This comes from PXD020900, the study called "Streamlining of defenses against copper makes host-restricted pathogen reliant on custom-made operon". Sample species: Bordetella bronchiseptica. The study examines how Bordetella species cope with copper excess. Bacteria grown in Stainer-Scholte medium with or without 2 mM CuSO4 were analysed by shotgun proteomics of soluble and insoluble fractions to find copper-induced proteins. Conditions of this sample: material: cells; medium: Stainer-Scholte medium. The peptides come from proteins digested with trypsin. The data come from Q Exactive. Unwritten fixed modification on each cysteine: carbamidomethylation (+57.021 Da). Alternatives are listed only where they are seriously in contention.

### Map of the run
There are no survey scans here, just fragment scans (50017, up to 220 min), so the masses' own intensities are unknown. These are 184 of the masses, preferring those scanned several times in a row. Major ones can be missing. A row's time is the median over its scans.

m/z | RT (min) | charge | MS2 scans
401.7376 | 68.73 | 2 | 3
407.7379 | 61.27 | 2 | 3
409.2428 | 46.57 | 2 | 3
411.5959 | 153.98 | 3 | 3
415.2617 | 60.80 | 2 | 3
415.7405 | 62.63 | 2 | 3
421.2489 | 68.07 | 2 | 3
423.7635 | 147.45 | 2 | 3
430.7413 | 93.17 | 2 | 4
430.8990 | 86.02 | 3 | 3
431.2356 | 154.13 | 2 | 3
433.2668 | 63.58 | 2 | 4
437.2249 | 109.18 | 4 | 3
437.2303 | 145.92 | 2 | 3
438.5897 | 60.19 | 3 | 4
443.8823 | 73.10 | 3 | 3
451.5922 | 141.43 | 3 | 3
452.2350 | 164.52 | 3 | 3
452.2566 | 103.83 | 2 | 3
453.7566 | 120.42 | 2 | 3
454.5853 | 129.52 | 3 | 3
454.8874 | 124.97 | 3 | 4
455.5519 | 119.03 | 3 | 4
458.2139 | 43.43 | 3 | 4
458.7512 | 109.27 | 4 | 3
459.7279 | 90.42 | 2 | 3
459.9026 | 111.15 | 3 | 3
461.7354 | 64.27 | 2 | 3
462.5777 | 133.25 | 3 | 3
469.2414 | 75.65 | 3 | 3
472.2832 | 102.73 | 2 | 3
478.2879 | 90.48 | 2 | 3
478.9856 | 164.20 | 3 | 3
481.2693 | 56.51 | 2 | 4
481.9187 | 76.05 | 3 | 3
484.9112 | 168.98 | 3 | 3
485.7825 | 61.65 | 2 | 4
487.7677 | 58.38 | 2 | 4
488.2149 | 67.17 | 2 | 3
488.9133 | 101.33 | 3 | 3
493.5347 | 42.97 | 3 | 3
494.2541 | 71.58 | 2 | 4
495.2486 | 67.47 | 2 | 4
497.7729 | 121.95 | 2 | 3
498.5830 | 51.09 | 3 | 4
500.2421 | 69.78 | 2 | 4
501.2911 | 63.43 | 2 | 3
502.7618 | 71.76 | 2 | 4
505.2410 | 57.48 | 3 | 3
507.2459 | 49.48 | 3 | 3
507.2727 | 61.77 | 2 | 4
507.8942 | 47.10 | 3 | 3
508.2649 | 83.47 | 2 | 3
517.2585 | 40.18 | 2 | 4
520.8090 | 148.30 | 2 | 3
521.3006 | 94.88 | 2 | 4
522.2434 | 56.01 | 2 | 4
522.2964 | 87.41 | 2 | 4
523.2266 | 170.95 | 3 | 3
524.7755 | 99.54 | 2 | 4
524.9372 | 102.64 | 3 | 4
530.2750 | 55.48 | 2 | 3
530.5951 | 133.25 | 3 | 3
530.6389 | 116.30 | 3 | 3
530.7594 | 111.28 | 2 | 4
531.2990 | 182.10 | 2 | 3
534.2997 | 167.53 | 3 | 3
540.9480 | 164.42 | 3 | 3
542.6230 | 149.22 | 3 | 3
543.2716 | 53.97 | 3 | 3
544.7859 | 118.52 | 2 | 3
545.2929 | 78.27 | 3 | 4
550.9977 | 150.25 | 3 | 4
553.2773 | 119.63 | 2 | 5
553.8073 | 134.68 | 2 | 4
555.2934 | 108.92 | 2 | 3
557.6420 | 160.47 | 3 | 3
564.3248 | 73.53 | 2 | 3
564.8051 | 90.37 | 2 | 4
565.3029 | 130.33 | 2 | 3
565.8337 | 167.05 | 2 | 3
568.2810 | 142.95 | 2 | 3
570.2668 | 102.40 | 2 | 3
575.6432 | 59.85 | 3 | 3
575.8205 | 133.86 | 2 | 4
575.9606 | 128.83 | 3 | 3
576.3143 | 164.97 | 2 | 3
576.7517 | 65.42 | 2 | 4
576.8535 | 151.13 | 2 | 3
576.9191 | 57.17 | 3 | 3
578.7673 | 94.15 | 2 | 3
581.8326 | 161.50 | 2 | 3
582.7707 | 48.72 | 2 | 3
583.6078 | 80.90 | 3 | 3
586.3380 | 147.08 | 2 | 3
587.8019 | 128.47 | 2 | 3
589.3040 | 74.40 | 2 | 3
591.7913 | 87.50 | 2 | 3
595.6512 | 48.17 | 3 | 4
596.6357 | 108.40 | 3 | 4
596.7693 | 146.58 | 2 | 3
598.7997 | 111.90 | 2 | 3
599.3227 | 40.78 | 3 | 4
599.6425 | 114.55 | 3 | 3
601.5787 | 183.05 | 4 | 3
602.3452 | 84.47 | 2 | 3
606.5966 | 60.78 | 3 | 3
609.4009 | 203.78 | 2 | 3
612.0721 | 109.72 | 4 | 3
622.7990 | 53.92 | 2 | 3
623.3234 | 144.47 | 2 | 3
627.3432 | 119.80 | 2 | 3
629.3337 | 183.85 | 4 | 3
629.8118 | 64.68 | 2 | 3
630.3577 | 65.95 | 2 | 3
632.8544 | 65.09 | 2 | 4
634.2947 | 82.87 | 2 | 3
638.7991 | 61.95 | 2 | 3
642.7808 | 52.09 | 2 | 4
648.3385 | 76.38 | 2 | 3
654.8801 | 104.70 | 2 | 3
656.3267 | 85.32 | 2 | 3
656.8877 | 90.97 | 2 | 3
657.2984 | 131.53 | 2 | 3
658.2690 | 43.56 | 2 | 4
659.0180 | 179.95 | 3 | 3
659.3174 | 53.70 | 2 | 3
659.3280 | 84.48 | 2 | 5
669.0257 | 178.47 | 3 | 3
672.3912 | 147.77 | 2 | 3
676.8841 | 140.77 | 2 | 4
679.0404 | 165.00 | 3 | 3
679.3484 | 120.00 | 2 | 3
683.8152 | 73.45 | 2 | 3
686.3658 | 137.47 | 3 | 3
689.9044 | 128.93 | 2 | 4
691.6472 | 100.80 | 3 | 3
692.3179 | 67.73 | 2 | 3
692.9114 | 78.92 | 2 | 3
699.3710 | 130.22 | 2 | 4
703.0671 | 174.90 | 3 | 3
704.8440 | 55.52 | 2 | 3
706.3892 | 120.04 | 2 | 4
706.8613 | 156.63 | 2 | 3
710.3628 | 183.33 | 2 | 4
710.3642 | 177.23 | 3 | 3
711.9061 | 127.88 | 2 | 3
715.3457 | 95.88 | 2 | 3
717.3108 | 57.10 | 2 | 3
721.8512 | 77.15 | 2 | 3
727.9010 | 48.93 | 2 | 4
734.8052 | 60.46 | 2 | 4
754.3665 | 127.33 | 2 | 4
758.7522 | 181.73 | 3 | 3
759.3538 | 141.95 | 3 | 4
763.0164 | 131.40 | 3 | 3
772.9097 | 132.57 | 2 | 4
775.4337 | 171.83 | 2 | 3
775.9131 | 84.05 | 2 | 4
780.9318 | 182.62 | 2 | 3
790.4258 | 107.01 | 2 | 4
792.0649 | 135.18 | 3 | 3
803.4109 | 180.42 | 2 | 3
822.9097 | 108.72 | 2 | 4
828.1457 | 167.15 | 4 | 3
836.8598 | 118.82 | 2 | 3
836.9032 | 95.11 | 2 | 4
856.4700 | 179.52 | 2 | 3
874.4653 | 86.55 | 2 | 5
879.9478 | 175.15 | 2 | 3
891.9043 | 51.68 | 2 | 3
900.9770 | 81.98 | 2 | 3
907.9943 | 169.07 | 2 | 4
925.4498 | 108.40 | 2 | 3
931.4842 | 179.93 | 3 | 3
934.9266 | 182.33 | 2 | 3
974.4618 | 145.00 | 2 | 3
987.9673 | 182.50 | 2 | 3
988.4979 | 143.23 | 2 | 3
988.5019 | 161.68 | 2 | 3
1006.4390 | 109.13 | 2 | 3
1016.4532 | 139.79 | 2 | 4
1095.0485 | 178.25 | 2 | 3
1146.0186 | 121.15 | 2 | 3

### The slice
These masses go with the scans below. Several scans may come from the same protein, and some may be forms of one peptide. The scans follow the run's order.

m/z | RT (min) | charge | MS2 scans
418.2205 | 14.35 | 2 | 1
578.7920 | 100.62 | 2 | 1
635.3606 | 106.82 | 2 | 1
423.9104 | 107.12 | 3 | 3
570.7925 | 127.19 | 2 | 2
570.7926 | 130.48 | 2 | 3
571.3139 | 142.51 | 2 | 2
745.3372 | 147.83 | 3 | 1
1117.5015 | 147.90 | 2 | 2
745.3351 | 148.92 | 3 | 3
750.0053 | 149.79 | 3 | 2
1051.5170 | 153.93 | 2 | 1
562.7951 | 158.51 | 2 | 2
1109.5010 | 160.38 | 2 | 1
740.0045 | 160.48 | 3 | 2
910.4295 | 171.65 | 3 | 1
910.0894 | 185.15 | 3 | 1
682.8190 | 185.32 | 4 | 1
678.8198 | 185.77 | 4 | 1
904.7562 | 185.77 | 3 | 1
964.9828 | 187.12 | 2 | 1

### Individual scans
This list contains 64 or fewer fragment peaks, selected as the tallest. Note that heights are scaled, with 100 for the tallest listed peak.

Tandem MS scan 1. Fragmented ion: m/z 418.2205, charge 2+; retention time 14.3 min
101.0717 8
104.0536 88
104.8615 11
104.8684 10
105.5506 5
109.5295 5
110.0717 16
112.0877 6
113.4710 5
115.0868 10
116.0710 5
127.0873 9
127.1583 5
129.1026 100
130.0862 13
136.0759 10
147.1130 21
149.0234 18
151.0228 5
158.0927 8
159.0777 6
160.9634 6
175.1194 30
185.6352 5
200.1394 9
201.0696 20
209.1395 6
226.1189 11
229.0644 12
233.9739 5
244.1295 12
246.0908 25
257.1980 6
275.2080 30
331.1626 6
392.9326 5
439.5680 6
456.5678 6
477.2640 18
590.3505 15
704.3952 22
Explained peaks: 147.1130 [y1 +K], 275.2080 [y2 +K], 477.2640 [y4 +SD], 590.3505 [y5 +L], 704.3952 [y6 +N], 246.0908 [b2 +MN], 129.1026 [y1-H2O], 130.0862 [y1-NH3], 257.1980 [y2-H2O], 229.0644 [b2-NH3], 331.1626 [internal-SDK], 104.0536 [imm M]
Assignment: MNLSDKK (high)
Protein: Citrate synthase (gltA, A0A0H3LSD2)

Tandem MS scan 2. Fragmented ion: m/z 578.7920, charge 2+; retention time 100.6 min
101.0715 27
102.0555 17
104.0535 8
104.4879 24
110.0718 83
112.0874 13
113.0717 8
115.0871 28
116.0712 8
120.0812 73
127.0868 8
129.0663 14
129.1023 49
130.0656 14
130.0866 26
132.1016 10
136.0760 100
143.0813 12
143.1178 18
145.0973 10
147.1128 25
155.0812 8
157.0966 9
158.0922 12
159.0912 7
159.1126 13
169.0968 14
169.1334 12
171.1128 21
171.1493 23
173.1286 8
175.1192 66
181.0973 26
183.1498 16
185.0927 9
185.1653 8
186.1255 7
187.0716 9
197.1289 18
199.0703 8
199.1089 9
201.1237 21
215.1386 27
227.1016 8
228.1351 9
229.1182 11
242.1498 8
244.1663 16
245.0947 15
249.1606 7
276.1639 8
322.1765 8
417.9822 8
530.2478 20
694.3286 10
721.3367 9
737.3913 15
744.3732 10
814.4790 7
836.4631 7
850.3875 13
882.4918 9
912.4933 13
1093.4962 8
Explained peaks: 147.1128 [y1 +K], 912.4933 [y8], 245.0947 [b2 +M(+15.99)P], 129.1023 [y1-H2O], 130.0866 [y1-NH3], 181.0973 [b2-CH4SO], 104.0535 [imm M], 136.0760 [imm Y]
Assignment: M(+15.99)PTLVAM(+15.99)AYK (low)
Protein: Citrate synthase (gltA, A0A0H3LSD2), if the peptide is right

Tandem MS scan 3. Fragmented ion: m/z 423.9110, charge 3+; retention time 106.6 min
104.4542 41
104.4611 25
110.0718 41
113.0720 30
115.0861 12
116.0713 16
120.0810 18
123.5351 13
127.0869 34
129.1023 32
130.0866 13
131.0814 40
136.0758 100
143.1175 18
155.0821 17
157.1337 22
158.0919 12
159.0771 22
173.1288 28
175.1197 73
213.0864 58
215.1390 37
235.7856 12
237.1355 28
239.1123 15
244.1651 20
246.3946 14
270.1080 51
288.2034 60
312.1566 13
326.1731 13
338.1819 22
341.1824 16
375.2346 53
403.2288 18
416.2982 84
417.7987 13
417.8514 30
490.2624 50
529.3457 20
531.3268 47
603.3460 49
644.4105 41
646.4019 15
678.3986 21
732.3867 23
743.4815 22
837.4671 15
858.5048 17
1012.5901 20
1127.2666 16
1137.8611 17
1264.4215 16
Explained peaks: 416.2982 [y3 +IRK], 531.3268 [y4 +D], 644.4105 [y5 +I], 743.4815 [y6 +V], 858.5048 [y7 +D], 1012.5901 [y9 +GP], 159.0771 [b2 +GT], 129.1023 [y1-H2O], 130.0866 [y1-NH3], 131.0814 [a2]
Assignment: GTVGPDVIDIRK (high)
Protein: Citrate synthase (gltA, A0A0H3LSD2)

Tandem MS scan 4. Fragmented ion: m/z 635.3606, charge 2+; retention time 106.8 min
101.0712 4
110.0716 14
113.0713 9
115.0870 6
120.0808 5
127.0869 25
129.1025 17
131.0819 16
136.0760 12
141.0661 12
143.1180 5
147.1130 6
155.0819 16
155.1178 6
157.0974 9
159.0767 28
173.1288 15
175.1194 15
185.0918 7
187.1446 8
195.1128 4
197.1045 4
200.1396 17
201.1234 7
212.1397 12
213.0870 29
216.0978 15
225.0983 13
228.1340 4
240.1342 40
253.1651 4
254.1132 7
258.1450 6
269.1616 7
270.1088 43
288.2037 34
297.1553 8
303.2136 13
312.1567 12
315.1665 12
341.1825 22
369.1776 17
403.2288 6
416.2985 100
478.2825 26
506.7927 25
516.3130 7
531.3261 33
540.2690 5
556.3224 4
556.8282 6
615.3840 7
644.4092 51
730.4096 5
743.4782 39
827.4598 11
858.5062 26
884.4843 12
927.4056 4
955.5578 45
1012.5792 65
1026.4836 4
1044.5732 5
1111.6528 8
Same neutral mass as scan 3, in a different charge state and at about the same time. The peaks in common include that scan's b2, y3, y4, y5, y6, y7 and y9.
Explained peaks: 147.1130 [y1 +K], 303.2136 [y2 +R], 416.2985 [y3 +I], 531.3261 [y4 +D], 644.4092 [y5 +I], 743.4782 [y6 +V], 858.5062 [y7 +D], 955.5578 [y8 +P], 478.2825 [y8++], 1012.5792 [y9 +G], 506.7927 [y9++], 1111.6528 [y10 +V], 556.3224 [y10++], 159.0767 [b2 +GT], 258.1450 [b3 +V], 315.1665 [b4 +G], 129.1025 [y1-H2O], 141.0661 [b2-H2O], 240.1342 [b3-H2O], 297.1553 [b4-H2O], 131.0819 [a2], 127.0869 [internal-GP-CO], 155.0819 [internal-GP], 157.0974 [internal-VG], 173.1288 [internal-TV-CO], 185.0918 [internal-PD-CO], 201.1234 [internal-TV], 213.0870 [internal-PD], 270.1088 [internal-GPD], 312.1567 [internal-PDV], 369.1776 [internal-VGPD], 540.2690 [internal-PDVID]
Assignment: GTVGPDVIDIRK (high)
Protein: Citrate synthase (gltA, A0A0H3LSD2)

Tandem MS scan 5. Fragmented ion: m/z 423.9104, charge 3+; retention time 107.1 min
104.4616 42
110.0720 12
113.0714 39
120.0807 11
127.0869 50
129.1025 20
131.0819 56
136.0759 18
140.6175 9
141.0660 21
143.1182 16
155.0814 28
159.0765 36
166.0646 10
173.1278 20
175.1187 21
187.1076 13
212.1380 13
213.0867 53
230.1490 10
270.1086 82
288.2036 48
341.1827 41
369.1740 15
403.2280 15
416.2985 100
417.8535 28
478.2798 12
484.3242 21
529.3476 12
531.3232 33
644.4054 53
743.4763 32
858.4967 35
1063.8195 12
Same precursor as scan 3. Recurring here: that scan's b2, y3, y4, y5, y6 and y7.
Explained peaks: 416.2985 [y3 +IRK], 531.3232 [y4 +D], 644.4054 [y5 +I], 743.4763 [y6 +V], 858.4967 [y7 +D], 478.2798 [y8++ +P], 159.0765 [b2 +GT], 129.1025 [y1-H2O], 141.0660 [b2-H2O], 131.0819 [a2], 230.1490 [a3], 270.1086 [internal-GPD], 369.1740 [internal-VGPD]
Assignment: GTVGPDVIDIRK (high)
Protein: Citrate synthase (gltA, A0A0H3LSD2)

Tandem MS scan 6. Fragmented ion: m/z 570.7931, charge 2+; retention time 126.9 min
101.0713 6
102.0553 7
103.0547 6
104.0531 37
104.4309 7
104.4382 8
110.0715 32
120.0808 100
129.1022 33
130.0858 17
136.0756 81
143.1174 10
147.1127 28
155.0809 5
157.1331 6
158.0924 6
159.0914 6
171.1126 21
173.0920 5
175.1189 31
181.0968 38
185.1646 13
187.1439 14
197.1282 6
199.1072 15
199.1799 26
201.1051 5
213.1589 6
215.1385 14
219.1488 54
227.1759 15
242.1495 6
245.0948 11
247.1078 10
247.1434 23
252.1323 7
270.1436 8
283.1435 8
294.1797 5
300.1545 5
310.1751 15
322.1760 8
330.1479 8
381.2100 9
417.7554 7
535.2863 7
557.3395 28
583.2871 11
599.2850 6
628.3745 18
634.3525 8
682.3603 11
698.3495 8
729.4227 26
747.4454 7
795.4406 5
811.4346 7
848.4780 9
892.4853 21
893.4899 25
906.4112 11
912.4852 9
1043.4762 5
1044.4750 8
Explained peaks: 147.1127 [y1 +K], 310.1751 [y2 +Y], 381.2100 [y3 +A], 599.2850 [y5 +AM(+15.99)], 698.3495 [y6 +V], 811.4346 [y7 +L], 912.4852 [y8 +T], 330.1479 [b3 +MPT], 129.1022 [y1-H2O], 130.0858 [y1-NH3], 535.2863 [y5-CH4SO], 634.3525 [y6-CH4SO], 201.1051 [a2], 104.0531 [imm M], 136.0756 [imm Y]
Assignment: MPTLVAM(+15.99)AYK (fairly high); or M(+15.99)PTLVAMAYK (very low)
Protein: Citrate synthase (gltA, A0A0H3LSD2)

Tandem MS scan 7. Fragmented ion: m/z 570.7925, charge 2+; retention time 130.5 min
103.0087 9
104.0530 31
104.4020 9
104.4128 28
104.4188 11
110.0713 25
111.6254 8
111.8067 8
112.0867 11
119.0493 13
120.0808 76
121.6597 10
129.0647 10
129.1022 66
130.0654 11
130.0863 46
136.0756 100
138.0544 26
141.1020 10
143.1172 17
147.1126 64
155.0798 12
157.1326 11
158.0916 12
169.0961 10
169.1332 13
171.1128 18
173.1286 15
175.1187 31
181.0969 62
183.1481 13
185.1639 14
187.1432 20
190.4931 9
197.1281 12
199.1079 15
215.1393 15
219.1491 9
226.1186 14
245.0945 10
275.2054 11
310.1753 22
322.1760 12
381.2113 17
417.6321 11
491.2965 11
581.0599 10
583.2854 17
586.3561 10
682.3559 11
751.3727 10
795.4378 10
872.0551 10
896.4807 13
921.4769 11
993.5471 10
The same precursor as scan 6, but 4 min later. A modification may sit on another residue here, which would move the fragments between the two sites. Shared peaks include scan 6's y1, y2 and y3.
Explained peaks: 147.1126 [y1 +K], 310.1753 [y2 +Y], 381.2113 [y3 +A], 583.2854 [y5 +AM], 682.3559 [y6 +V], 795.4378 [y7 +L], 896.4807 [y8 +T], 993.5471 [y9 +P], 245.0945 [b2 +M(+15.99)P], 129.1022 [y1-H2O], 130.0863 [y1-NH3], 181.0969 [b2-CH4SO], 104.0530 [imm M], 136.0756 [imm Y]
Assignment: M(+15.99)PTLVAMAYK (high)
Protein: Citrate synthase (gltA, A0A0H3LSD2)

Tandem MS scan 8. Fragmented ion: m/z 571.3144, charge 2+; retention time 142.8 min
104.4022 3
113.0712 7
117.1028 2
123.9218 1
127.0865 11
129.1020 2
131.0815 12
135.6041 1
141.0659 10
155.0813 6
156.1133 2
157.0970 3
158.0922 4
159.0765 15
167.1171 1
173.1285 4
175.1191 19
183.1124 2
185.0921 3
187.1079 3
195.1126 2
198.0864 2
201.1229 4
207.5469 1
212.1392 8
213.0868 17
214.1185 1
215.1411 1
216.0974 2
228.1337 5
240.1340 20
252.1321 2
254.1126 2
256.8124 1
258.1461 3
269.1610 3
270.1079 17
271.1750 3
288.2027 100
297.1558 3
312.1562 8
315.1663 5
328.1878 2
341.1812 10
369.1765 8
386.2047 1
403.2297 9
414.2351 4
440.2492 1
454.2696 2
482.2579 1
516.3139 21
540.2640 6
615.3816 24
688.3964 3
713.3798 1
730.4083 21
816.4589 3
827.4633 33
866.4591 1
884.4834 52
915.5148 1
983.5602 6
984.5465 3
Relative to scan 4, the neutral mass is about 128.09 Da lighter. Recurring here: scan 4's b2, b3 and b4. Shifted by that mass: that scan's y2 to 175.1191 (y1 here), y3 to 288.2027 (y2 here), y4 to 403.2297 (y3 here), y5 to 516.3139 (y4 here), y6 to 615.3816 (y5 here).
Explained peaks: 175.1191 [y1 +R], 288.2027 [y2 +I], 403.2297 [y3 +D], 516.3139 [y4 +I], 615.3816 [y5 +V], 730.4083 [y6 +D], 827.4633 [y7 +P], 414.2351 [y7++], 884.4834 [y8 +G], 983.5602 [y9 +V], 159.0765 [b2 +GT], 258.1461 [b3 +V], 315.1663 [b4 +G], 158.0922 [y1-NH3], 271.1750 [y2-NH3], 386.2047 [y3-NH3], 713.3798 [y6-NH3], 141.0659 [b2-H2O], 240.1340 [b3-H2O], 297.1558 [b4-H2O], 131.0815 [a2], 127.0865 [internal-GP-CO], 129.1020 [internal-VG-CO], 155.0813 [internal-GP], 157.0970 [internal-VG], 173.1285 [internal-TV-CO], 183.1124 [internal-TV-H2O], 185.0921 [internal-PD-CO], 201.1229 [internal-TV], 213.0868 [internal-PD], 270.1079 [internal-GPD], 312.1562 [internal-PDV], 328.1878 [internal-DVI], 369.1765 [internal-VGPD], 540.2640 [internal-PDVID]
Assignment: GTVGPDVIDIR (high)
Protein: Citrate synthase (gltA, A0A0H3LSD2)

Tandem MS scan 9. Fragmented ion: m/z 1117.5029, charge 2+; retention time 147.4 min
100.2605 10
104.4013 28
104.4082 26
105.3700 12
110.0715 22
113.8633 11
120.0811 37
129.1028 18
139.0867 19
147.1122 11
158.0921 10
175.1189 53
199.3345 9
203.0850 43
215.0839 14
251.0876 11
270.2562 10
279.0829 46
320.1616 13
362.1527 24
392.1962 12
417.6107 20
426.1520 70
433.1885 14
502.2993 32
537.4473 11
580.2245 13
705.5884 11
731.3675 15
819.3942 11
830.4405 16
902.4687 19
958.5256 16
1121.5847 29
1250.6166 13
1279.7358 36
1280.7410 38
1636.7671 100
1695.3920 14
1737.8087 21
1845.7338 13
Explained peaks: 175.1189 [y1 +R], 502.2993 [y4 +VVE], 731.3675 [y6 +ND], 830.4405 [y7 +V], 958.5256 [y8 +K], 1121.5847 [y9 +Y], 1250.6166 [y10 +E], 1636.7671 [y13 +PCE], 1737.8087 [y14 +T], 279.0829 [b2 +M(+15.99)M], 426.1520 [b3 +F], 158.0921 [y1-NH3], 215.0839 [b2-CH4SO], 362.1527 [b3-CH4SO], 433.1885 [b4-CH4SO], 580.2245 [b5-H2O], 251.0876 [a2], 320.1616 [internal-FAT], 120.0811 [imm F]
Assignment: M(+15.99)MFATPCEEYKVNDVVER (low); or MM(+15.99)FATPCEEYKVNDVVER (low)
Protein: Citrate synthase (gltA, A0A0H3LSD2)

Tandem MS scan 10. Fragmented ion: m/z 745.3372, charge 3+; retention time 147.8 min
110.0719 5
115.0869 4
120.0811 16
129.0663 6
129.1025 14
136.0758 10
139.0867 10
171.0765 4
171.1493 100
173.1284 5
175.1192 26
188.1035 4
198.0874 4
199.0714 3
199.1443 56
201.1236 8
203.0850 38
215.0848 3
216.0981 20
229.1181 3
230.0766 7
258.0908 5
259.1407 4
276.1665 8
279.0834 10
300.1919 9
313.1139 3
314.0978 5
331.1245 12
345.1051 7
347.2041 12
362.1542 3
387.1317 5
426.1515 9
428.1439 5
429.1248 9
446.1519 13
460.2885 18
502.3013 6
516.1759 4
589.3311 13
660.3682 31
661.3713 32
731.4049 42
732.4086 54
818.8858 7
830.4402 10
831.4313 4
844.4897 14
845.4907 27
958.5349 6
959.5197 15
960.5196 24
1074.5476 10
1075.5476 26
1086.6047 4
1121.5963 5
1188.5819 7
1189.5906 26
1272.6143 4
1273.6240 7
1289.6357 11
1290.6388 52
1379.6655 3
Explained peaks: 175.1192 [y1 +R], 502.3013 [y4 +VVE], 830.4402 [y7 +VND], 958.5349 [y8 +K], 1121.5963 [y9 +Y], 818.8858 [y13++], 279.0834 [b2 +M(+15.99)M], 426.1515 [b3 +F], 215.0848 [b2-CH4SO], 362.1542 [b3-CH4SO], 120.0811 [imm F], 136.0758 [imm Y]
Assignment: M(+15.99)MFATPCEEYKVNDVVER (low); or MM(+15.99)FATPCEEYKVNDVVER (very low)
Protein: Citrate synthase (gltA, A0A0H3LSD2)
Looks chimeric with: VVTNDDLAAELATR (2+), giving 199.1443 [b2], 276.1665 [y2], 300.1919 [b3], 347.2041 [y3], 460.2885 [y4], 589.3311 [y5], 660.3682 [y6], 731.4049 [y7], 844.4897 [y8], 959.5197 [y9], 1074.5476 [y10], 1188.5819 [y11], 1289.6357 [y12]

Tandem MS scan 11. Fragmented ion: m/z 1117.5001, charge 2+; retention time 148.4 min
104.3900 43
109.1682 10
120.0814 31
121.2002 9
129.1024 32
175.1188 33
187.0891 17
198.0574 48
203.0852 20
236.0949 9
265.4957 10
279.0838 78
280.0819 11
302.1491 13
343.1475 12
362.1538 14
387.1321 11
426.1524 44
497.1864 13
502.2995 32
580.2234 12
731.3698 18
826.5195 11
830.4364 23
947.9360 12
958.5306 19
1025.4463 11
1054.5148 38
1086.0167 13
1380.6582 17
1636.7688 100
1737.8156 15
Explained peaks: 175.1188 [y1 +R], 502.2995 [y4 +VVE], 731.3698 [y6 +ND], 830.4364 [y7 +V], 958.5306 [y8 +K], 1636.7688 [y13], 1737.8156 [y14 +T], 279.0838 [b2 +M(+15.99)M], 426.1524 [b3 +F], 497.1864 [b4 +A], 362.1538 [b3-CH4SO], 580.2234 [b5-H2O], 387.1321 [internal-PCE], 120.0814 [imm F]
Assignment: M(+15.99)MFATPCEEYKVNDVVER (low); or MM(+15.99)FATPCEEYKVNDVVER (low)
Protein: Citrate synthase (gltA, A0A0H3LSD2)

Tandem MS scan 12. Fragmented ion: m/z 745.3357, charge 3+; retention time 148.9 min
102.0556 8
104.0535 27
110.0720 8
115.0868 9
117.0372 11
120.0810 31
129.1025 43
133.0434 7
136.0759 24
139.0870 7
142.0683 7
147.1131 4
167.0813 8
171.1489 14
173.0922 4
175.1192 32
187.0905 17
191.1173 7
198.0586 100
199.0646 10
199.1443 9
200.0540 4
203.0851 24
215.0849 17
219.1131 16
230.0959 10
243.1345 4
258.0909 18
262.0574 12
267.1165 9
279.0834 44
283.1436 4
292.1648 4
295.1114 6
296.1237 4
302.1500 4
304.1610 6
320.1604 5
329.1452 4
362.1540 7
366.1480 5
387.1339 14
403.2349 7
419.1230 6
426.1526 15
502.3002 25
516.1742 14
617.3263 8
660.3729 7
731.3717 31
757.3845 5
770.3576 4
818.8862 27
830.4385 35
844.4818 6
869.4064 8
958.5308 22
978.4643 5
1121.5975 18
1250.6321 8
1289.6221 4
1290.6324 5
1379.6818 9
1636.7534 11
Explained peaks: 175.1192 [y1 +R], 304.1610 [y2 +E], 403.2349 [y3 +V], 502.3002 [y4 +V], 617.3263 [y5 +D], 731.3717 [y6 +N], 830.4385 [y7 +V], 958.5308 [y8 +K], 1121.5975 [y9 +Y], 1250.6321 [y10 +E], 1379.6818 [y11 +E], 770.3576 [y12++ +C], 1636.7534 [y13 +P], 818.8862 [y13++], 869.4064 [y14++ +T], 978.4643 [y16++ +FA], 279.0834 [b2 +MM(+15.99)], 426.1526 [b3 +F], 215.0849 [b2-CH4SO], 362.1540 [b3-CH4SO], 171.1489 [internal-VV-CO], 173.0922 [internal-AT], 191.1173 [internal-FA-CO], 199.1443 [internal-VV], 219.1131 [internal-FA], 230.0959 [internal-PC-CO], 258.0909 [internal-PC], 267.1165 [internal-M(+15.99)F-CO], 292.1648 [internal-YK], 295.1114 [internal-M(+15.99)F], 302.1500 [internal-FAT-H2O], 320.1604 [internal-FAT], 329.1452 [internal-VND], 366.1480 [internal-M(+15.99)FA], 387.1339 [internal-PCE], 419.1230 [internal-CEE], 516.1742 [internal-PCEE], 102.0556 [imm E], 104.0535 [imm M], 120.0810 [imm F], 133.0434 [imm C(cam)], 136.0759 [imm Y]
Assignment: MM(+15.99)FATPCEEYKVNDVVER (medium); or M(+15.99)MFATPCEEYKVNDVVER (very low)
Protein: Citrate synthase (gltA, A0A0H3LSD2)

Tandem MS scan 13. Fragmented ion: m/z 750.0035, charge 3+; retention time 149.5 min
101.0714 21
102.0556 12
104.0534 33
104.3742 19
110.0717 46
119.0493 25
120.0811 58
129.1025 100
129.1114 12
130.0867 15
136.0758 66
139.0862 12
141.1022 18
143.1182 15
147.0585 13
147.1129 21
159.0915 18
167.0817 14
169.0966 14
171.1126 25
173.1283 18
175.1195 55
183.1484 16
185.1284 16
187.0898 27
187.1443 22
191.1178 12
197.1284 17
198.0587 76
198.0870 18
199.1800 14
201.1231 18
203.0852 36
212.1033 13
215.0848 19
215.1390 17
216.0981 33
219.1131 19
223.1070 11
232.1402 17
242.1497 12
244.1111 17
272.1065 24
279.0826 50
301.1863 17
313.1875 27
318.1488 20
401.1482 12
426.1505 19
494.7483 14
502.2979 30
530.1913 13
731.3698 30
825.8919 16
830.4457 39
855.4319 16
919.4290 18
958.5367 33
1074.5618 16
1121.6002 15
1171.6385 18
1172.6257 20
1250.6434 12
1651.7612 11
Explained peaks: 175.1195 [y1 +R], 502.2979 [y4 +VVE], 825.8919 [y13++], 279.0826 [b2 +MM(+15.99)], 426.1505 [b3 +F], 215.0848 [b2-CH4SO], 102.0556 [imm E], 104.0534 [imm M], 120.0811 [imm F], 136.0758 [imm Y]
Assignment: MM(+15.99)FATPCEEYKVNEVVER (very low); or M(+15.99)MFATPCEEYKVNEVVER (very low)
Protein: a variant or close relative of Citrate synthase (gltA, A0A0H3LSD2), if the peptide is right

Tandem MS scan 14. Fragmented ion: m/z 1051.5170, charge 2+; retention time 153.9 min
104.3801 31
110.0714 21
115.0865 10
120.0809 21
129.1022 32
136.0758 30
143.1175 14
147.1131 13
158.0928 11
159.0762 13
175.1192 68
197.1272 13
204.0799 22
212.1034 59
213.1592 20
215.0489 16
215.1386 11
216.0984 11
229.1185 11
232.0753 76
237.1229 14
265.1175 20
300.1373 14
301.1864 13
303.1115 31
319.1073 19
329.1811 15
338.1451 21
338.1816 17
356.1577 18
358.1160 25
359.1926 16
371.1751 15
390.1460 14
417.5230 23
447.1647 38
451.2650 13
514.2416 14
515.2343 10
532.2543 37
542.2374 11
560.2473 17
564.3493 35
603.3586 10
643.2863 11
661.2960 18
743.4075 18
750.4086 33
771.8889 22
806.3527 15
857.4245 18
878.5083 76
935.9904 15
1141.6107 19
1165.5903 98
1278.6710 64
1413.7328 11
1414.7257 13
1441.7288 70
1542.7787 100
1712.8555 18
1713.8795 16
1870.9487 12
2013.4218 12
Explained peaks: 175.1192 [y1 +R], 338.1816 [y2 +Y], 451.2650 [y3 +L], 564.3493 [y4 +L], 750.4086 [y6 +GE], 878.5083 [y7 +K], 1165.5903 [y10 +DGD], 1278.6710 [y11 +I], 1441.7288 [y12 +Y], 1542.7787 [y13 +T], 771.8889 [y13++], 1870.9487 [y17], 935.9904 [y17++], 232.0753 [b2 +AC], 303.1115 [b3 +A], 390.1460 [b4 +S], 447.1647 [b5 +G], 560.2473 [b6 +I], 661.2960 [b7 +T], 158.0928 [y1-NH3], 542.2374 [b6-H2O], 643.2863 [b7-H2O], 806.3527 [b8-H2O], 204.0799 [a2], 532.2543 [a6], 159.0762 [internal-AS], 197.1272 [internal-IT-H2O], 215.1386 [internal-IT], 216.0984 [internal-ASG], 229.1185 [internal-ID], 237.1229 [internal-TY-CO], 265.1175 [internal-TY], 319.1073 [internal-CAS], 329.1811 [internal-ASGI], 359.1926 [internal-SGIT], 136.0758 [imm Y]
Assignment: ACASGITYIDGDKGELLYR (high)
Protein: Citrate synthase (gltA, A0A0H3LSD2)

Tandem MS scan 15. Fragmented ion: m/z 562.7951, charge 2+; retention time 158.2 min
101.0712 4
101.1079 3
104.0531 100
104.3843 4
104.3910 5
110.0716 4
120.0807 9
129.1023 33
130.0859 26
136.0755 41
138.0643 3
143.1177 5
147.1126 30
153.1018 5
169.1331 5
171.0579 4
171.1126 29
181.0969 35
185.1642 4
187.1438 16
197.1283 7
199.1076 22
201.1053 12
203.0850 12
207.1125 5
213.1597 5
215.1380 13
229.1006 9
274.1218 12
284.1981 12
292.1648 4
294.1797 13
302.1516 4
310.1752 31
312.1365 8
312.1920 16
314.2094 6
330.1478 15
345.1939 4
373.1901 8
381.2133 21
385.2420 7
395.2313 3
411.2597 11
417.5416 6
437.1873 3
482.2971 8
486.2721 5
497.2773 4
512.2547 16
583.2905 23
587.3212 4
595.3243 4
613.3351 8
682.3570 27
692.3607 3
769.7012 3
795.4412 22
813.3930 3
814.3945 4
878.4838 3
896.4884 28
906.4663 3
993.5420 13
Against scan 7, this peptide measures about 15.99 Da lighter. Recurring here: that scan's y1, y2, y3, y5, y6, y7, y8 and y9. Moved by the same mass: that scan's b2 to 229.1006.
Explained peaks: 147.1126 [y1 +K], 310.1752 [y2 +Y], 381.2133 [y3 +A], 512.2547 [y4 +M], 583.2905 [y5 +A], 682.3570 [y6 +V], 795.4412 [y7 +L], 896.4884 [y8 +T], 993.5420 [y9 +P], 497.2773 [y9++], 229.1006 [b2 +MP], 330.1478 [b3 +T], 613.3351 [b6 +LVA], 129.1023 [y1-H2O], 130.0859 [y1-NH3], 292.1648 [y2-H2O], 878.4838 [y8-H2O], 312.1365 [b3-H2O], 595.3243 [b6-H2O], 201.1053 [a2], 302.1516 [a3], 143.1177 [internal-VA-CO], 171.1126 [internal-VA], 181.0969 [internal-PT-H2O], 185.1642 [internal-LV-CO], 187.1438 [internal-TL-CO], 197.1283 [internal-TL-H2O], 199.1076 [internal-PT], 203.0850 [internal-AM], 213.1597 [internal-LV], 215.1380 [internal-TL], 274.1218 [internal-AMA], 284.1981 [internal-LVA], 294.1797 [internal-PTL-H2O], 312.1920 [internal-PTL], 314.2094 [internal-TLV], 373.1901 [internal-VAMA], 385.2420 [internal-TLVA], 411.2597 [internal-PTLV], 437.1873 [internal-AMAY], 482.2971 [internal-PTLVA], 101.1079 [imm K], 104.0531 [imm M], 136.0755 [imm Y]
Assignment: MPTLVAMAYK (high)
Protein: Citrate synthase (gltA, A0A0H3LSD2)

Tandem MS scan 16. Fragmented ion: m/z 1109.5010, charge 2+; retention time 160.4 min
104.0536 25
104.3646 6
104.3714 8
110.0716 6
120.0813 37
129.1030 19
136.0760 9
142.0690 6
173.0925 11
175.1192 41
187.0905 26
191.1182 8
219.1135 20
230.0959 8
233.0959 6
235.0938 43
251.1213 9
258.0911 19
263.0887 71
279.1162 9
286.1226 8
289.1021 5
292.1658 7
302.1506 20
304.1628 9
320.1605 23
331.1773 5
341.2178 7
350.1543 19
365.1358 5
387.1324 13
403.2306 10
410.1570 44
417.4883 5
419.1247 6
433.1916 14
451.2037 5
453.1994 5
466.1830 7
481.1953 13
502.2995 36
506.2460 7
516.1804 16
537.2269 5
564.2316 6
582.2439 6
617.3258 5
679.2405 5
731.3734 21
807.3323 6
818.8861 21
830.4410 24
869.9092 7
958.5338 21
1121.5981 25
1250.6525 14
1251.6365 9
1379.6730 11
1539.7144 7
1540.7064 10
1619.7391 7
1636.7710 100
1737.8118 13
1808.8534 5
Explained peaks: 175.1192 [y1 +R], 304.1628 [y2 +E], 403.2306 [y3 +V], 502.2995 [y4 +V], 617.3258 [y5 +D], 731.3734 [y6 +N], 830.4410 [y7 +V], 958.5338 [y8 +K], 1121.5981 [y9 +Y], 1250.6525 [y10 +E], 1379.6730 [y11 +E], 1539.7144 [y12 +C], 1636.7710 [y13 +P], 818.8861 [y13++], 1737.8118 [y14 +T], 1808.8534 [y15 +A], 263.0887 [b2 +MM], 410.1570 [b3 +F], 481.1953 [b4 +A], 582.2439 [b5 +T], 1619.7391 [y13-NH3], 564.2316 [b5-H2O], 235.0938 [a2], 453.1994 [a4], 173.0925 [internal-AT], 191.1182 [internal-FA-CO], 219.1135 [internal-FA], 230.0959 [internal-PC-CO], 251.1213 [internal-MF-CO], 258.0911 [internal-PC], 279.1162 [internal-MF], 292.1658 [internal-YK], 302.1506 [internal-FAT-H2O], 320.1605 [internal-FAT], 350.1543 [internal-MFA], 387.1324 [internal-PCE], 419.1247 [internal-CEE], 451.2037 [internal-MFAT], 516.1804 [internal-PCEE], 679.2405 [internal-PCEEY], 807.3323 [internal-PCEEYK], 104.0536 [imm M], 120.0813 [imm F], 136.0760 [imm Y], 1540.7064 [y12 M+1]
Assignment: MMFATPCEEYKVNDVVER (high)
Protein: Citrate synthase (gltA, A0A0H3LSD2)

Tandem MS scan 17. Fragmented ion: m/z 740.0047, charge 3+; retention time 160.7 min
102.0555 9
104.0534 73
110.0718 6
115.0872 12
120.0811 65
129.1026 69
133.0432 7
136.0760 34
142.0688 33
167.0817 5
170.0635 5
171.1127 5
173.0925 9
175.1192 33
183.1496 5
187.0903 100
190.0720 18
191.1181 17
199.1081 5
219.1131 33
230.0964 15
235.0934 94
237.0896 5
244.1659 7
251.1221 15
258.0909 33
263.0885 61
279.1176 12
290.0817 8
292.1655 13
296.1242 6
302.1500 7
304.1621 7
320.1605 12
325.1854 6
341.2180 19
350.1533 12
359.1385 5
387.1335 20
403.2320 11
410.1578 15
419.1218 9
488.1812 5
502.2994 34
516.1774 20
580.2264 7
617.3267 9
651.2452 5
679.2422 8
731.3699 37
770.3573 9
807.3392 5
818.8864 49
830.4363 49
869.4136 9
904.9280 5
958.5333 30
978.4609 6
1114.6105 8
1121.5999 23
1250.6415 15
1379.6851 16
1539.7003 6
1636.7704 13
Same neutral mass as scan 16, at another charge and at about the same time. The peaks in common include scan 16's y7, y8, y9, y10, y11, y12, y13 and y13++.
Explained peaks: 175.1192 [y1 +R], 304.1621 [y2 +E], 403.2320 [y3 +V], 502.2994 [y4 +V], 617.3267 [y5 +D], 731.3699 [y6 +N], 830.4363 [y7 +V], 958.5333 [y8 +K], 1121.5999 [y9 +Y], 1250.6415 [y10 +E], 1379.6851 [y11 +E], 1539.7003 [y12 +C], 770.3573 [y12++], 1636.7704 [y13 +P], 818.8864 [y13++], 869.4136 [y14++ +T], 904.9280 [y15++ +A], 978.4609 [y16++ +F], 263.0885 [b2 +MM], 410.1578 [b3 +F], 235.0934 [a2], 171.1127 [internal-TP-CO], 173.0925 [internal-AT], 191.1181 [internal-FA-CO], 199.1081 [internal-TP], 219.1131 [internal-FA], 230.0964 [internal-PC-CO], 251.1221 [internal-MF-CO], 258.0909 [internal-PC], 279.1176 [internal-MF], 290.0817 [internal-CE], 292.1655 [internal-YK], 302.1500 [internal-FAT-H2O], 320.1605 [internal-FAT], 350.1533 [internal-MFA], 359.1385 [internal-TPC], 387.1335 [internal-PCE], 419.1218 [internal-CEE], 488.1812 [internal-TPCE], 516.1774 [internal-PCEE], 679.2422 [internal-PCEEY], 807.3392 [internal-PCEEYK], 102.0555 [imm E], 104.0534 [imm M], 120.0811 [imm F], 133.0432 [imm C(cam)], 136.0760 [imm Y]
Assignment: MMFATPCEEYKVNDVVER (high)
Protein: Citrate synthase (gltA, A0A0H3LSD2)

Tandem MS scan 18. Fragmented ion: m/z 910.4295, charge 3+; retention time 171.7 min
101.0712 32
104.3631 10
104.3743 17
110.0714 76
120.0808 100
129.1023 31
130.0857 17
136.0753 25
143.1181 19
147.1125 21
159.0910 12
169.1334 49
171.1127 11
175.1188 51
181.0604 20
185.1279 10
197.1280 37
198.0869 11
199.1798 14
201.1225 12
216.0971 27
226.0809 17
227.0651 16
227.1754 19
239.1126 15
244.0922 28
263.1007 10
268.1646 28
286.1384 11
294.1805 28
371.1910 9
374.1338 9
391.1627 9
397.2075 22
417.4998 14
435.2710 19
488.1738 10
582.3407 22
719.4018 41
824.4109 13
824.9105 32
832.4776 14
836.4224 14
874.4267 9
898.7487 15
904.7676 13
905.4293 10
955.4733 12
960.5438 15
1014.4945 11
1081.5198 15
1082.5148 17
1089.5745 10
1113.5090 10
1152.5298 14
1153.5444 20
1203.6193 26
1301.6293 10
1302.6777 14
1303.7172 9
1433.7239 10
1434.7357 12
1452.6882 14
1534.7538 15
Explained peaks: 175.1188 [y1 +R], 435.2710 [y3 +FL], 582.3407 [y4 +F], 719.4018 [y5 +H], 832.4776 [y6 +L], 960.5438 [y7 +Q], 1089.5745 [y8 +E], 1203.6193 [y9 +N], 1302.6777 [y10 +V], 1433.7239 [y11 +M], 1534.7538 [y12 +T], 836.4224 [y13++ +H], 955.4733 [y15++ +TH], 244.0922 [b2 +QD], 391.1627 [b3 +F], 226.0809 [b2-H2O], 227.0651 [b2-NH3], 374.1338 [b3-NH3], 488.1738 [b4-H2O], 101.0712 [a1], 216.0971 [a2], 904.7676 [prec-NH3+++], 201.1225 [internal-VT], 239.1126 [internal-TH], 263.1007 [internal-DF], 371.1910 [internal-EQL], 110.0714 [imm H], 120.0808 [imm F], 1434.7357 [y11 M+1]
Assignment: QDFDSQVTHHTMVNEQLHFFLR (fairly high)
Protein: Citrate synthase (gltA, A0A0H3LSD2)

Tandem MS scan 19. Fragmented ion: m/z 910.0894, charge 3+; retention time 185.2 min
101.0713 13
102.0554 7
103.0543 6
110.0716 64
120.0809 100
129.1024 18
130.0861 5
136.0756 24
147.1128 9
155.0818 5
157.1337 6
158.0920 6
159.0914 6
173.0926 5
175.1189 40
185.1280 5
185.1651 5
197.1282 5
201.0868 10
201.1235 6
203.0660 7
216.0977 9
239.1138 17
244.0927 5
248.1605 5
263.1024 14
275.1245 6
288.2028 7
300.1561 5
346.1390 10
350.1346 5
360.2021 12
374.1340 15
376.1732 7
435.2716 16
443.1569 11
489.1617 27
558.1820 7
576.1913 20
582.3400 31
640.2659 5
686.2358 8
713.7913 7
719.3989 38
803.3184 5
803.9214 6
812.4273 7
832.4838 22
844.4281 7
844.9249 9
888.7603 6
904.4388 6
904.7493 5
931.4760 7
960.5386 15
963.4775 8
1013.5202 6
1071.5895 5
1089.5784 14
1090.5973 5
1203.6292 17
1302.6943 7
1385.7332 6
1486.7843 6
Against scan 18, the neutral mass is about 1.02 Da lighter. Recurring here: that scan's y3, y4, y5, y6, y7, y8, y9 and y10.
Explained peaks: 175.1189 [y1 +R], 288.2028 [y2 +L], 435.2716 [y3 +F], 582.3400 [y4 +F], 719.3989 [y5 +H], 360.2021 [y5++], 832.4838 [y6 +L], 960.5386 [y7 +Q], 1089.5784 [y8 +E], 1203.6292 [y9 +N], 1302.6943 [y10 +V], 844.4281 [y13++ +HTM(+15.99)], 963.4775 [y15++ +TH], 374.1340 [b3 +(-17.03)-QDF], 489.1617 [b4 +D], 576.1913 [b5 +S], 803.3184 [b7 +QV], 640.2659 [b11++], 713.7913 [b12++ +M(+15.99)], 158.0920 [y1-NH3], 1385.7332 [y11-CH4SO], 1486.7843 [y12-CH4SO], 812.4273 [y13-CH4SO++], 904.4388 [y14-NH3++], 931.4760 [y15-CH4SO++], 558.1820 [b5-H2O], 686.2358 [b6-H2O], 346.1390 [a3], 888.7603 [prec-CH4SO+++], 201.1235 [internal-VT], 203.0660 [internal-DS], 216.0977 [internal-SQ], 239.1138 [internal-TH], 244.0927 [internal-NE], 263.1024 [internal-DF], 275.1245 [internal-HH], 350.1346 [internal-FDS], 376.1732 [internal-THH], 101.0713 [imm Q], 102.0554 [imm E], 110.0716 [imm H], 120.0809 [imm F], 844.9249 [y13++ M+1]
Assignment: (-17.03)-QDFDSQVTHHTM(+15.99)VNEQLHFFLR (high)
Protein: Citrate synthase (gltA, A0A0H3LSD2)

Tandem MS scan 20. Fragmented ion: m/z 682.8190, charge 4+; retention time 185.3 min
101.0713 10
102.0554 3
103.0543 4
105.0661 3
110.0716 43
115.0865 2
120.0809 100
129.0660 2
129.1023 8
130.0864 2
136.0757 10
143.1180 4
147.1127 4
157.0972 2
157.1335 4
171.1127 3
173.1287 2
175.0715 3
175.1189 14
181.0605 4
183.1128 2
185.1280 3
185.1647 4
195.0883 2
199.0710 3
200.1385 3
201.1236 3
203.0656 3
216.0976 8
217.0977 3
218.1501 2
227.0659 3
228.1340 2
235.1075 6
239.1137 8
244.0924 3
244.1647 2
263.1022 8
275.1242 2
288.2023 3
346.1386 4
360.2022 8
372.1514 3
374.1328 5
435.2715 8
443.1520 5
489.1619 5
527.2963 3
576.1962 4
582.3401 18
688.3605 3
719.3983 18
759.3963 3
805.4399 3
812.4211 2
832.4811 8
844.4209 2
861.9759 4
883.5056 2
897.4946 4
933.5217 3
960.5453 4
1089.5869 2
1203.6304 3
The same neutral mass as scan 19, at another charge and at about the same time. The peaks in common include scan 19's y4, y5, y5++, y6, y7, y8, y9 and y13++.
Explained peaks: 175.1189 [y1 +R], 288.2023 [y2 +L], 435.2715 [y3 +F], 582.3401 [y4 +F], 719.3983 [y5 +H], 360.2022 [y5++], 832.4811 [y6 +L], 960.5453 [y7 +Q], 1089.5869 [y8 +E], 1203.6304 [y9 +N], 844.4209 [y13++], 227.0659 [b2 +(-17.03)-QD], 374.1328 [b3 +F], 489.1619 [b4 +D], 576.1962 [b5 +S], 812.4211 [y13-CH4SO++], 199.0710 [a2], 346.1386 [a3], 173.1287 [internal-VT-CO], 175.0715 [internal-DS-CO], 183.1128 [internal-VT-H2O], 200.1385 [internal-QV-CO], 201.1236 [internal-VT], 203.0656 [internal-DS], 216.0976 [internal-SQ], 228.1340 [internal-QV], 235.1075 [internal-DF-CO], 239.1137 [internal-TH], 244.0924 [internal-NE], 263.1022 [internal-DF], 275.1242 [internal-HH], 372.1514 [internal-NEQ], 101.0713 [imm Q], 102.0554 [imm E], 110.0716 [imm H], 120.0809 [imm F]
Assignment: (-17.03)-QDFDSQVTHHTM(+15.99)VNEQLHFFLR (high)
Protein: Citrate synthase (gltA, A0A0H3LSD2)

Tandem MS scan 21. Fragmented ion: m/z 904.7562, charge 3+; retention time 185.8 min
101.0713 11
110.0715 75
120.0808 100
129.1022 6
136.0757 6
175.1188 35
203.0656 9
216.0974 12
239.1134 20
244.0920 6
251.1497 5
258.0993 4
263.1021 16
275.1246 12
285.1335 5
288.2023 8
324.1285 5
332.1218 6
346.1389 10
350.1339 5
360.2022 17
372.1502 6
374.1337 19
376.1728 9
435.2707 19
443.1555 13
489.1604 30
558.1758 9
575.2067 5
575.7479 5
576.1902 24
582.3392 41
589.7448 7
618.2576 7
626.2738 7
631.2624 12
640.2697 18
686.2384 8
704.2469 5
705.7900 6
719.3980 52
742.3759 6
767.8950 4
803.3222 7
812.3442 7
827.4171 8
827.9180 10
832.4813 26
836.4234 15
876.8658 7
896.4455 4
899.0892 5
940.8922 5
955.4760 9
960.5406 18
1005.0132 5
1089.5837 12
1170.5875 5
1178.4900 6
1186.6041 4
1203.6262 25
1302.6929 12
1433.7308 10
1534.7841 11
Relative to scan 19, the neutral mass is about 16.00 Da lighter. Recurring here: scan 19's y4, y5, y5++, y6, y7, y8, y9 and y10. Shifted by that mass, divided by the ion's charge: that scan's b12++ to 705.7900, y13++ to 836.4234, y15++ to 955.4760.
Explained peaks: 175.1188 [y1 +R], 288.2023 [y2 +L], 435.2707 [y3 +F], 582.3392 [y4 +F], 719.3980 [y5 +H], 360.2022 [y5++], 832.4813 [y6 +L], 960.5406 [y7 +Q], 1089.5837 [y8 +E], 1203.6262 [y9 +N], 1302.6929 [y10 +V], 1433.7308 [y11 +M], 1534.7841 [y12 +T], 767.8950 [y12++], 836.4234 [y13++ +H], 955.4760 [y15++ +TH], 1005.0132 [y16++ +V], 374.1337 [b3 +(-17.03)-QDF], 489.1604 [b4 +D], 576.1902 [b5 +S], 704.2469 [b6 +Q], 803.3222 [b7 +V], 1178.4900 [b10 +THH], 589.7448 [b10++], 640.2697 [b11++ +T], 705.7900 [b12++ +M], 812.3442 [b14++ +VN], 876.8658 [b15++ +E], 940.8922 [b16++ +Q], 1186.6041 [y9-NH3], 827.4171 [y13-H2O++], 827.9180 [y13-NH3++], 896.4455 [y14-NH3++], 686.2384 [b6-H2O], 631.2624 [b11-H2O++], 346.1389 [a3], 899.0892 [prec-NH3+++], 203.0656 [internal-DS], 216.0974 [internal-SQ], 239.1134 [internal-TH], 244.0920 [internal-NE], 251.1497 [internal-LH], 263.1021 [internal-DF], 275.1246 [internal-HH], 285.1335 [internal-HF], 332.1218 [internal-FDS-H2O], 350.1339 [internal-FDS], 372.1502 [internal-NEQ], 376.1728 [internal-THH], 101.0713 [imm Q], 110.0715 [imm H], 120.0808 [imm F]
Assignment: (-17.03)-QDFDSQVTHHTMVNEQLHFFLR (high)
Protein: Citrate synthase (gltA, A0A0H3LSD2)

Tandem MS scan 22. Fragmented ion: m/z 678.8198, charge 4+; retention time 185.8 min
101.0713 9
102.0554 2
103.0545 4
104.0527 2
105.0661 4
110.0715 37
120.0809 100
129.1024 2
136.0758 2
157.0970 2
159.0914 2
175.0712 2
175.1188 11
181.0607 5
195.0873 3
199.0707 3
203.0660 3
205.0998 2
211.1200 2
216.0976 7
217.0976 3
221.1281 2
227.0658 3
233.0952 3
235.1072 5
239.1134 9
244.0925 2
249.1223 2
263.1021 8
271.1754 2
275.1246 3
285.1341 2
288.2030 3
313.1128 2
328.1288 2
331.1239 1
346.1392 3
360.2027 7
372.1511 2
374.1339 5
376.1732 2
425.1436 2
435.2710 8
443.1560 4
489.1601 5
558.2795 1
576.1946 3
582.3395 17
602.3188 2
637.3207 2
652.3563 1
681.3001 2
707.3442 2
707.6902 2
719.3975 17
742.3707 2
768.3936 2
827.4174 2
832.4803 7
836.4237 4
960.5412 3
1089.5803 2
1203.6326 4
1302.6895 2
The same neutral mass as scan 21, in a different charge state and at about the same time. Shared peaks include scan 21's y5, y5++, y6, y7, y8, y9, y10 and y13++.
Explained peaks: 175.1188 [y1 +R], 288.2030 [y2 +L], 435.2710 [y3 +F], 582.3395 [y4 +F], 719.3975 [y5 +H], 360.2027 [y5++], 832.4803 [y6 +L], 960.5412 [y7 +Q], 1089.5803 [y8 +E], 1203.6326 [y9 +N], 602.3188 [y9++], 1302.6895 [y10 +V], 836.4237 [y13++ +HTM], 637.3207 [y15+++ +TH], 227.0658 [b2 +(-17.03)-QD], 374.1339 [b3 +F], 489.1601 [b4 +D], 576.1946 [b5 +S], 271.1754 [y2-NH3], 827.4174 [y13-H2O++], 199.0707 [a2], 346.1392 [a3], 175.0712 [internal-DS-CO], 203.0660 [internal-DS], 205.0998 [internal-TM-CO], 211.1200 [internal-TH-CO], 216.0976 [internal-SQ], 233.0952 [internal-TM], 235.1072 [internal-DF-CO], 239.1134 [internal-TH], 244.0925 [internal-NE], 263.1021 [internal-DF], 275.1246 [internal-HH], 285.1341 [internal-HF], 313.1128 [internal-DSQ-H2O], 331.1239 [internal-DSQ], 372.1511 [internal-NEQ], 376.1732 [internal-THH], 101.0713 [imm Q], 102.0554 [imm E], 104.0527 [imm M], 110.0715 [imm H], 120.0809 [imm F]
Assignment: (-17.03)-QDFDSQVTHHTMVNEQLHFFLR (high)
Protein: Citrate synthase (gltA, A0A0H3LSD2)

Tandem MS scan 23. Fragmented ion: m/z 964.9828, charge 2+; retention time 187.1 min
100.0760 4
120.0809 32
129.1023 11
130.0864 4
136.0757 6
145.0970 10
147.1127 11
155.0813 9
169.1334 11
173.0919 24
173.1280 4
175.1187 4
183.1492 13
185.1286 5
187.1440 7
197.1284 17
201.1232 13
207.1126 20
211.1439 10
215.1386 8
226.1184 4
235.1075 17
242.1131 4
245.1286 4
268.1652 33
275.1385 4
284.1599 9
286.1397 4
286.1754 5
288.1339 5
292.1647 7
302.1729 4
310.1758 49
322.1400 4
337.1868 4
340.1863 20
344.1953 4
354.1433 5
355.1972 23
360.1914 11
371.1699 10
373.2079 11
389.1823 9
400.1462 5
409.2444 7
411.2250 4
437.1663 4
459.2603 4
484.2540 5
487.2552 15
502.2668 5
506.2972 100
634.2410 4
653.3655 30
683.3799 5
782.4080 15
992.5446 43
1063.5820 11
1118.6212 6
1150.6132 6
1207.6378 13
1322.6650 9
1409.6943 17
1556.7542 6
Explained peaks: 147.1127 [y1 +K], 310.1758 [y2 +Y], 409.2444 [y3 +V], 506.2972 [y4 +P], 653.3655 [y5 +F], 782.4080 [y6 +E], 992.5446 [y8 +PI], 1063.5820 [y9 +A], 1150.6132 [y10 +S], 1207.6378 [y11 +G], 1322.6650 [y12 +D], 1409.6943 [y13 +S], 1556.7542 [y14 +F], 173.0919 [b2 +AT], 286.1754 [b3 +L], 373.2079 [b4 +S], 129.1023 [y1-H2O], 130.0864 [y1-NH3], 292.1647 [y2-H2O], 155.0813 [b2-H2O], 268.1652 [b3-H2O], 355.1972 [b4-H2O], 502.2668 [b5-H2O], 145.0970 [a2], 169.1334 [internal-PV-CO], 173.1280 [internal-LS-CO], 183.1492 [internal-PI-CO], 187.1440 [internal-TL-CO], 197.1284 [internal-PV], 201.1232 [internal-LS], 207.1126 [internal-SF-CO], 211.1439 [internal-PI], 215.1386 [internal-TL], 235.1075 [internal-SF], 245.1286 [internal-FP], 284.1599 [internal-TLS-H2O], 302.1729 [internal-TLS], 322.1400 [internal-SFS], 340.1863 [internal-PIE], 344.1953 [internal-FPV], 360.1914 [internal-PVY], 411.2250 [internal-APIE], 437.1663 [internal-SFSD], 487.2552 [internal-PIEF], 683.3799 [internal-PIEFPV], 120.0809 [imm F], 136.0757 [imm Y]
Assignment: ATLSFSDGSAPIEFPVYK (high)
Protein: Citrate synthase (gltA, A0A0H3LSD2)

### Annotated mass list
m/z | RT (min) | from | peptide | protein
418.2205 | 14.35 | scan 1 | MNLSDKK | gltA
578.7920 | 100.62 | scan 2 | M(+15.99)PTLVAM(+15.99)AYK (uncertain) | gltA, if the peptide is right
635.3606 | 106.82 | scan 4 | GTVGPDVIDIRK | gltA
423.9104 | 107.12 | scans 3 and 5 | GTVGPDVIDIRK | gltA
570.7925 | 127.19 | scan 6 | MPTLVAM(+15.99)AYK (site uncertain) | gltA
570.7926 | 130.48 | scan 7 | M(+15.99)PTLVAMAYK | gltA
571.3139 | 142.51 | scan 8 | GTVGPDVIDIR | gltA
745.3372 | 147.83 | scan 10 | M(+15.99)MFATPCEEYKVNDVVER (site uncertain) | gltA
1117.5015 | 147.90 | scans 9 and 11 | M(+15.99)MFATPCEEYKVNDVVER (site uncertain) | gltA
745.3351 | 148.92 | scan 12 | MM(+15.99)FATPCEEYKVNDVVER (site uncertain) | gltA
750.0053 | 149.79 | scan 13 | MM(+15.99)FATPCEEYKVNEVVER (only a guess) | a variant or close relative of gltA, if the peptide is right
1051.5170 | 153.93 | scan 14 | ACASGITYIDGDKGELLYR | gltA
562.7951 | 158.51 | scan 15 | MPTLVAMAYK | gltA
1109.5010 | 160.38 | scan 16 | MMFATPCEEYKVNDVVER | gltA
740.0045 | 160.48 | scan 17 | MMFATPCEEYKVNDVVER | gltA
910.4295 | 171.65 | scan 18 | QDFDSQVTHHTMVNEQLHFFLR | gltA
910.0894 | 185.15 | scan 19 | (-17.03)-QDFDSQVTHHTM(+15.99)VNEQLHFFLR | gltA
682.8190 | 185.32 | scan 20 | (-17.03)-QDFDSQVTHHTM(+15.99)VNEQLHFFLR | gltA
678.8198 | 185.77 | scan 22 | (-17.03)-QDFDSQVTHHTMVNEQLHFFLR | gltA
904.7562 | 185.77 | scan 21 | (-17.03)-QDFDSQVTHHTMVNEQLHFFLR | gltA
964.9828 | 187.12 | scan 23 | ATLSFSDGSAPIEFPVYK | gltA

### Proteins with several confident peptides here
- Scans 1, 3, 4, 5, 6, 7, 8, 9, 10, 11, 12, 14, 15, 16, 17, 18, 19, 20, 21, 22 and 23: 8 peptides of Citrate synthase (gltA, A0A0H3LSD2). These scans cover residues 1-37, 56-74, 106-127, 173-182 and 205-222 of its 436 residues. Scans 2 and 13 may belong here too.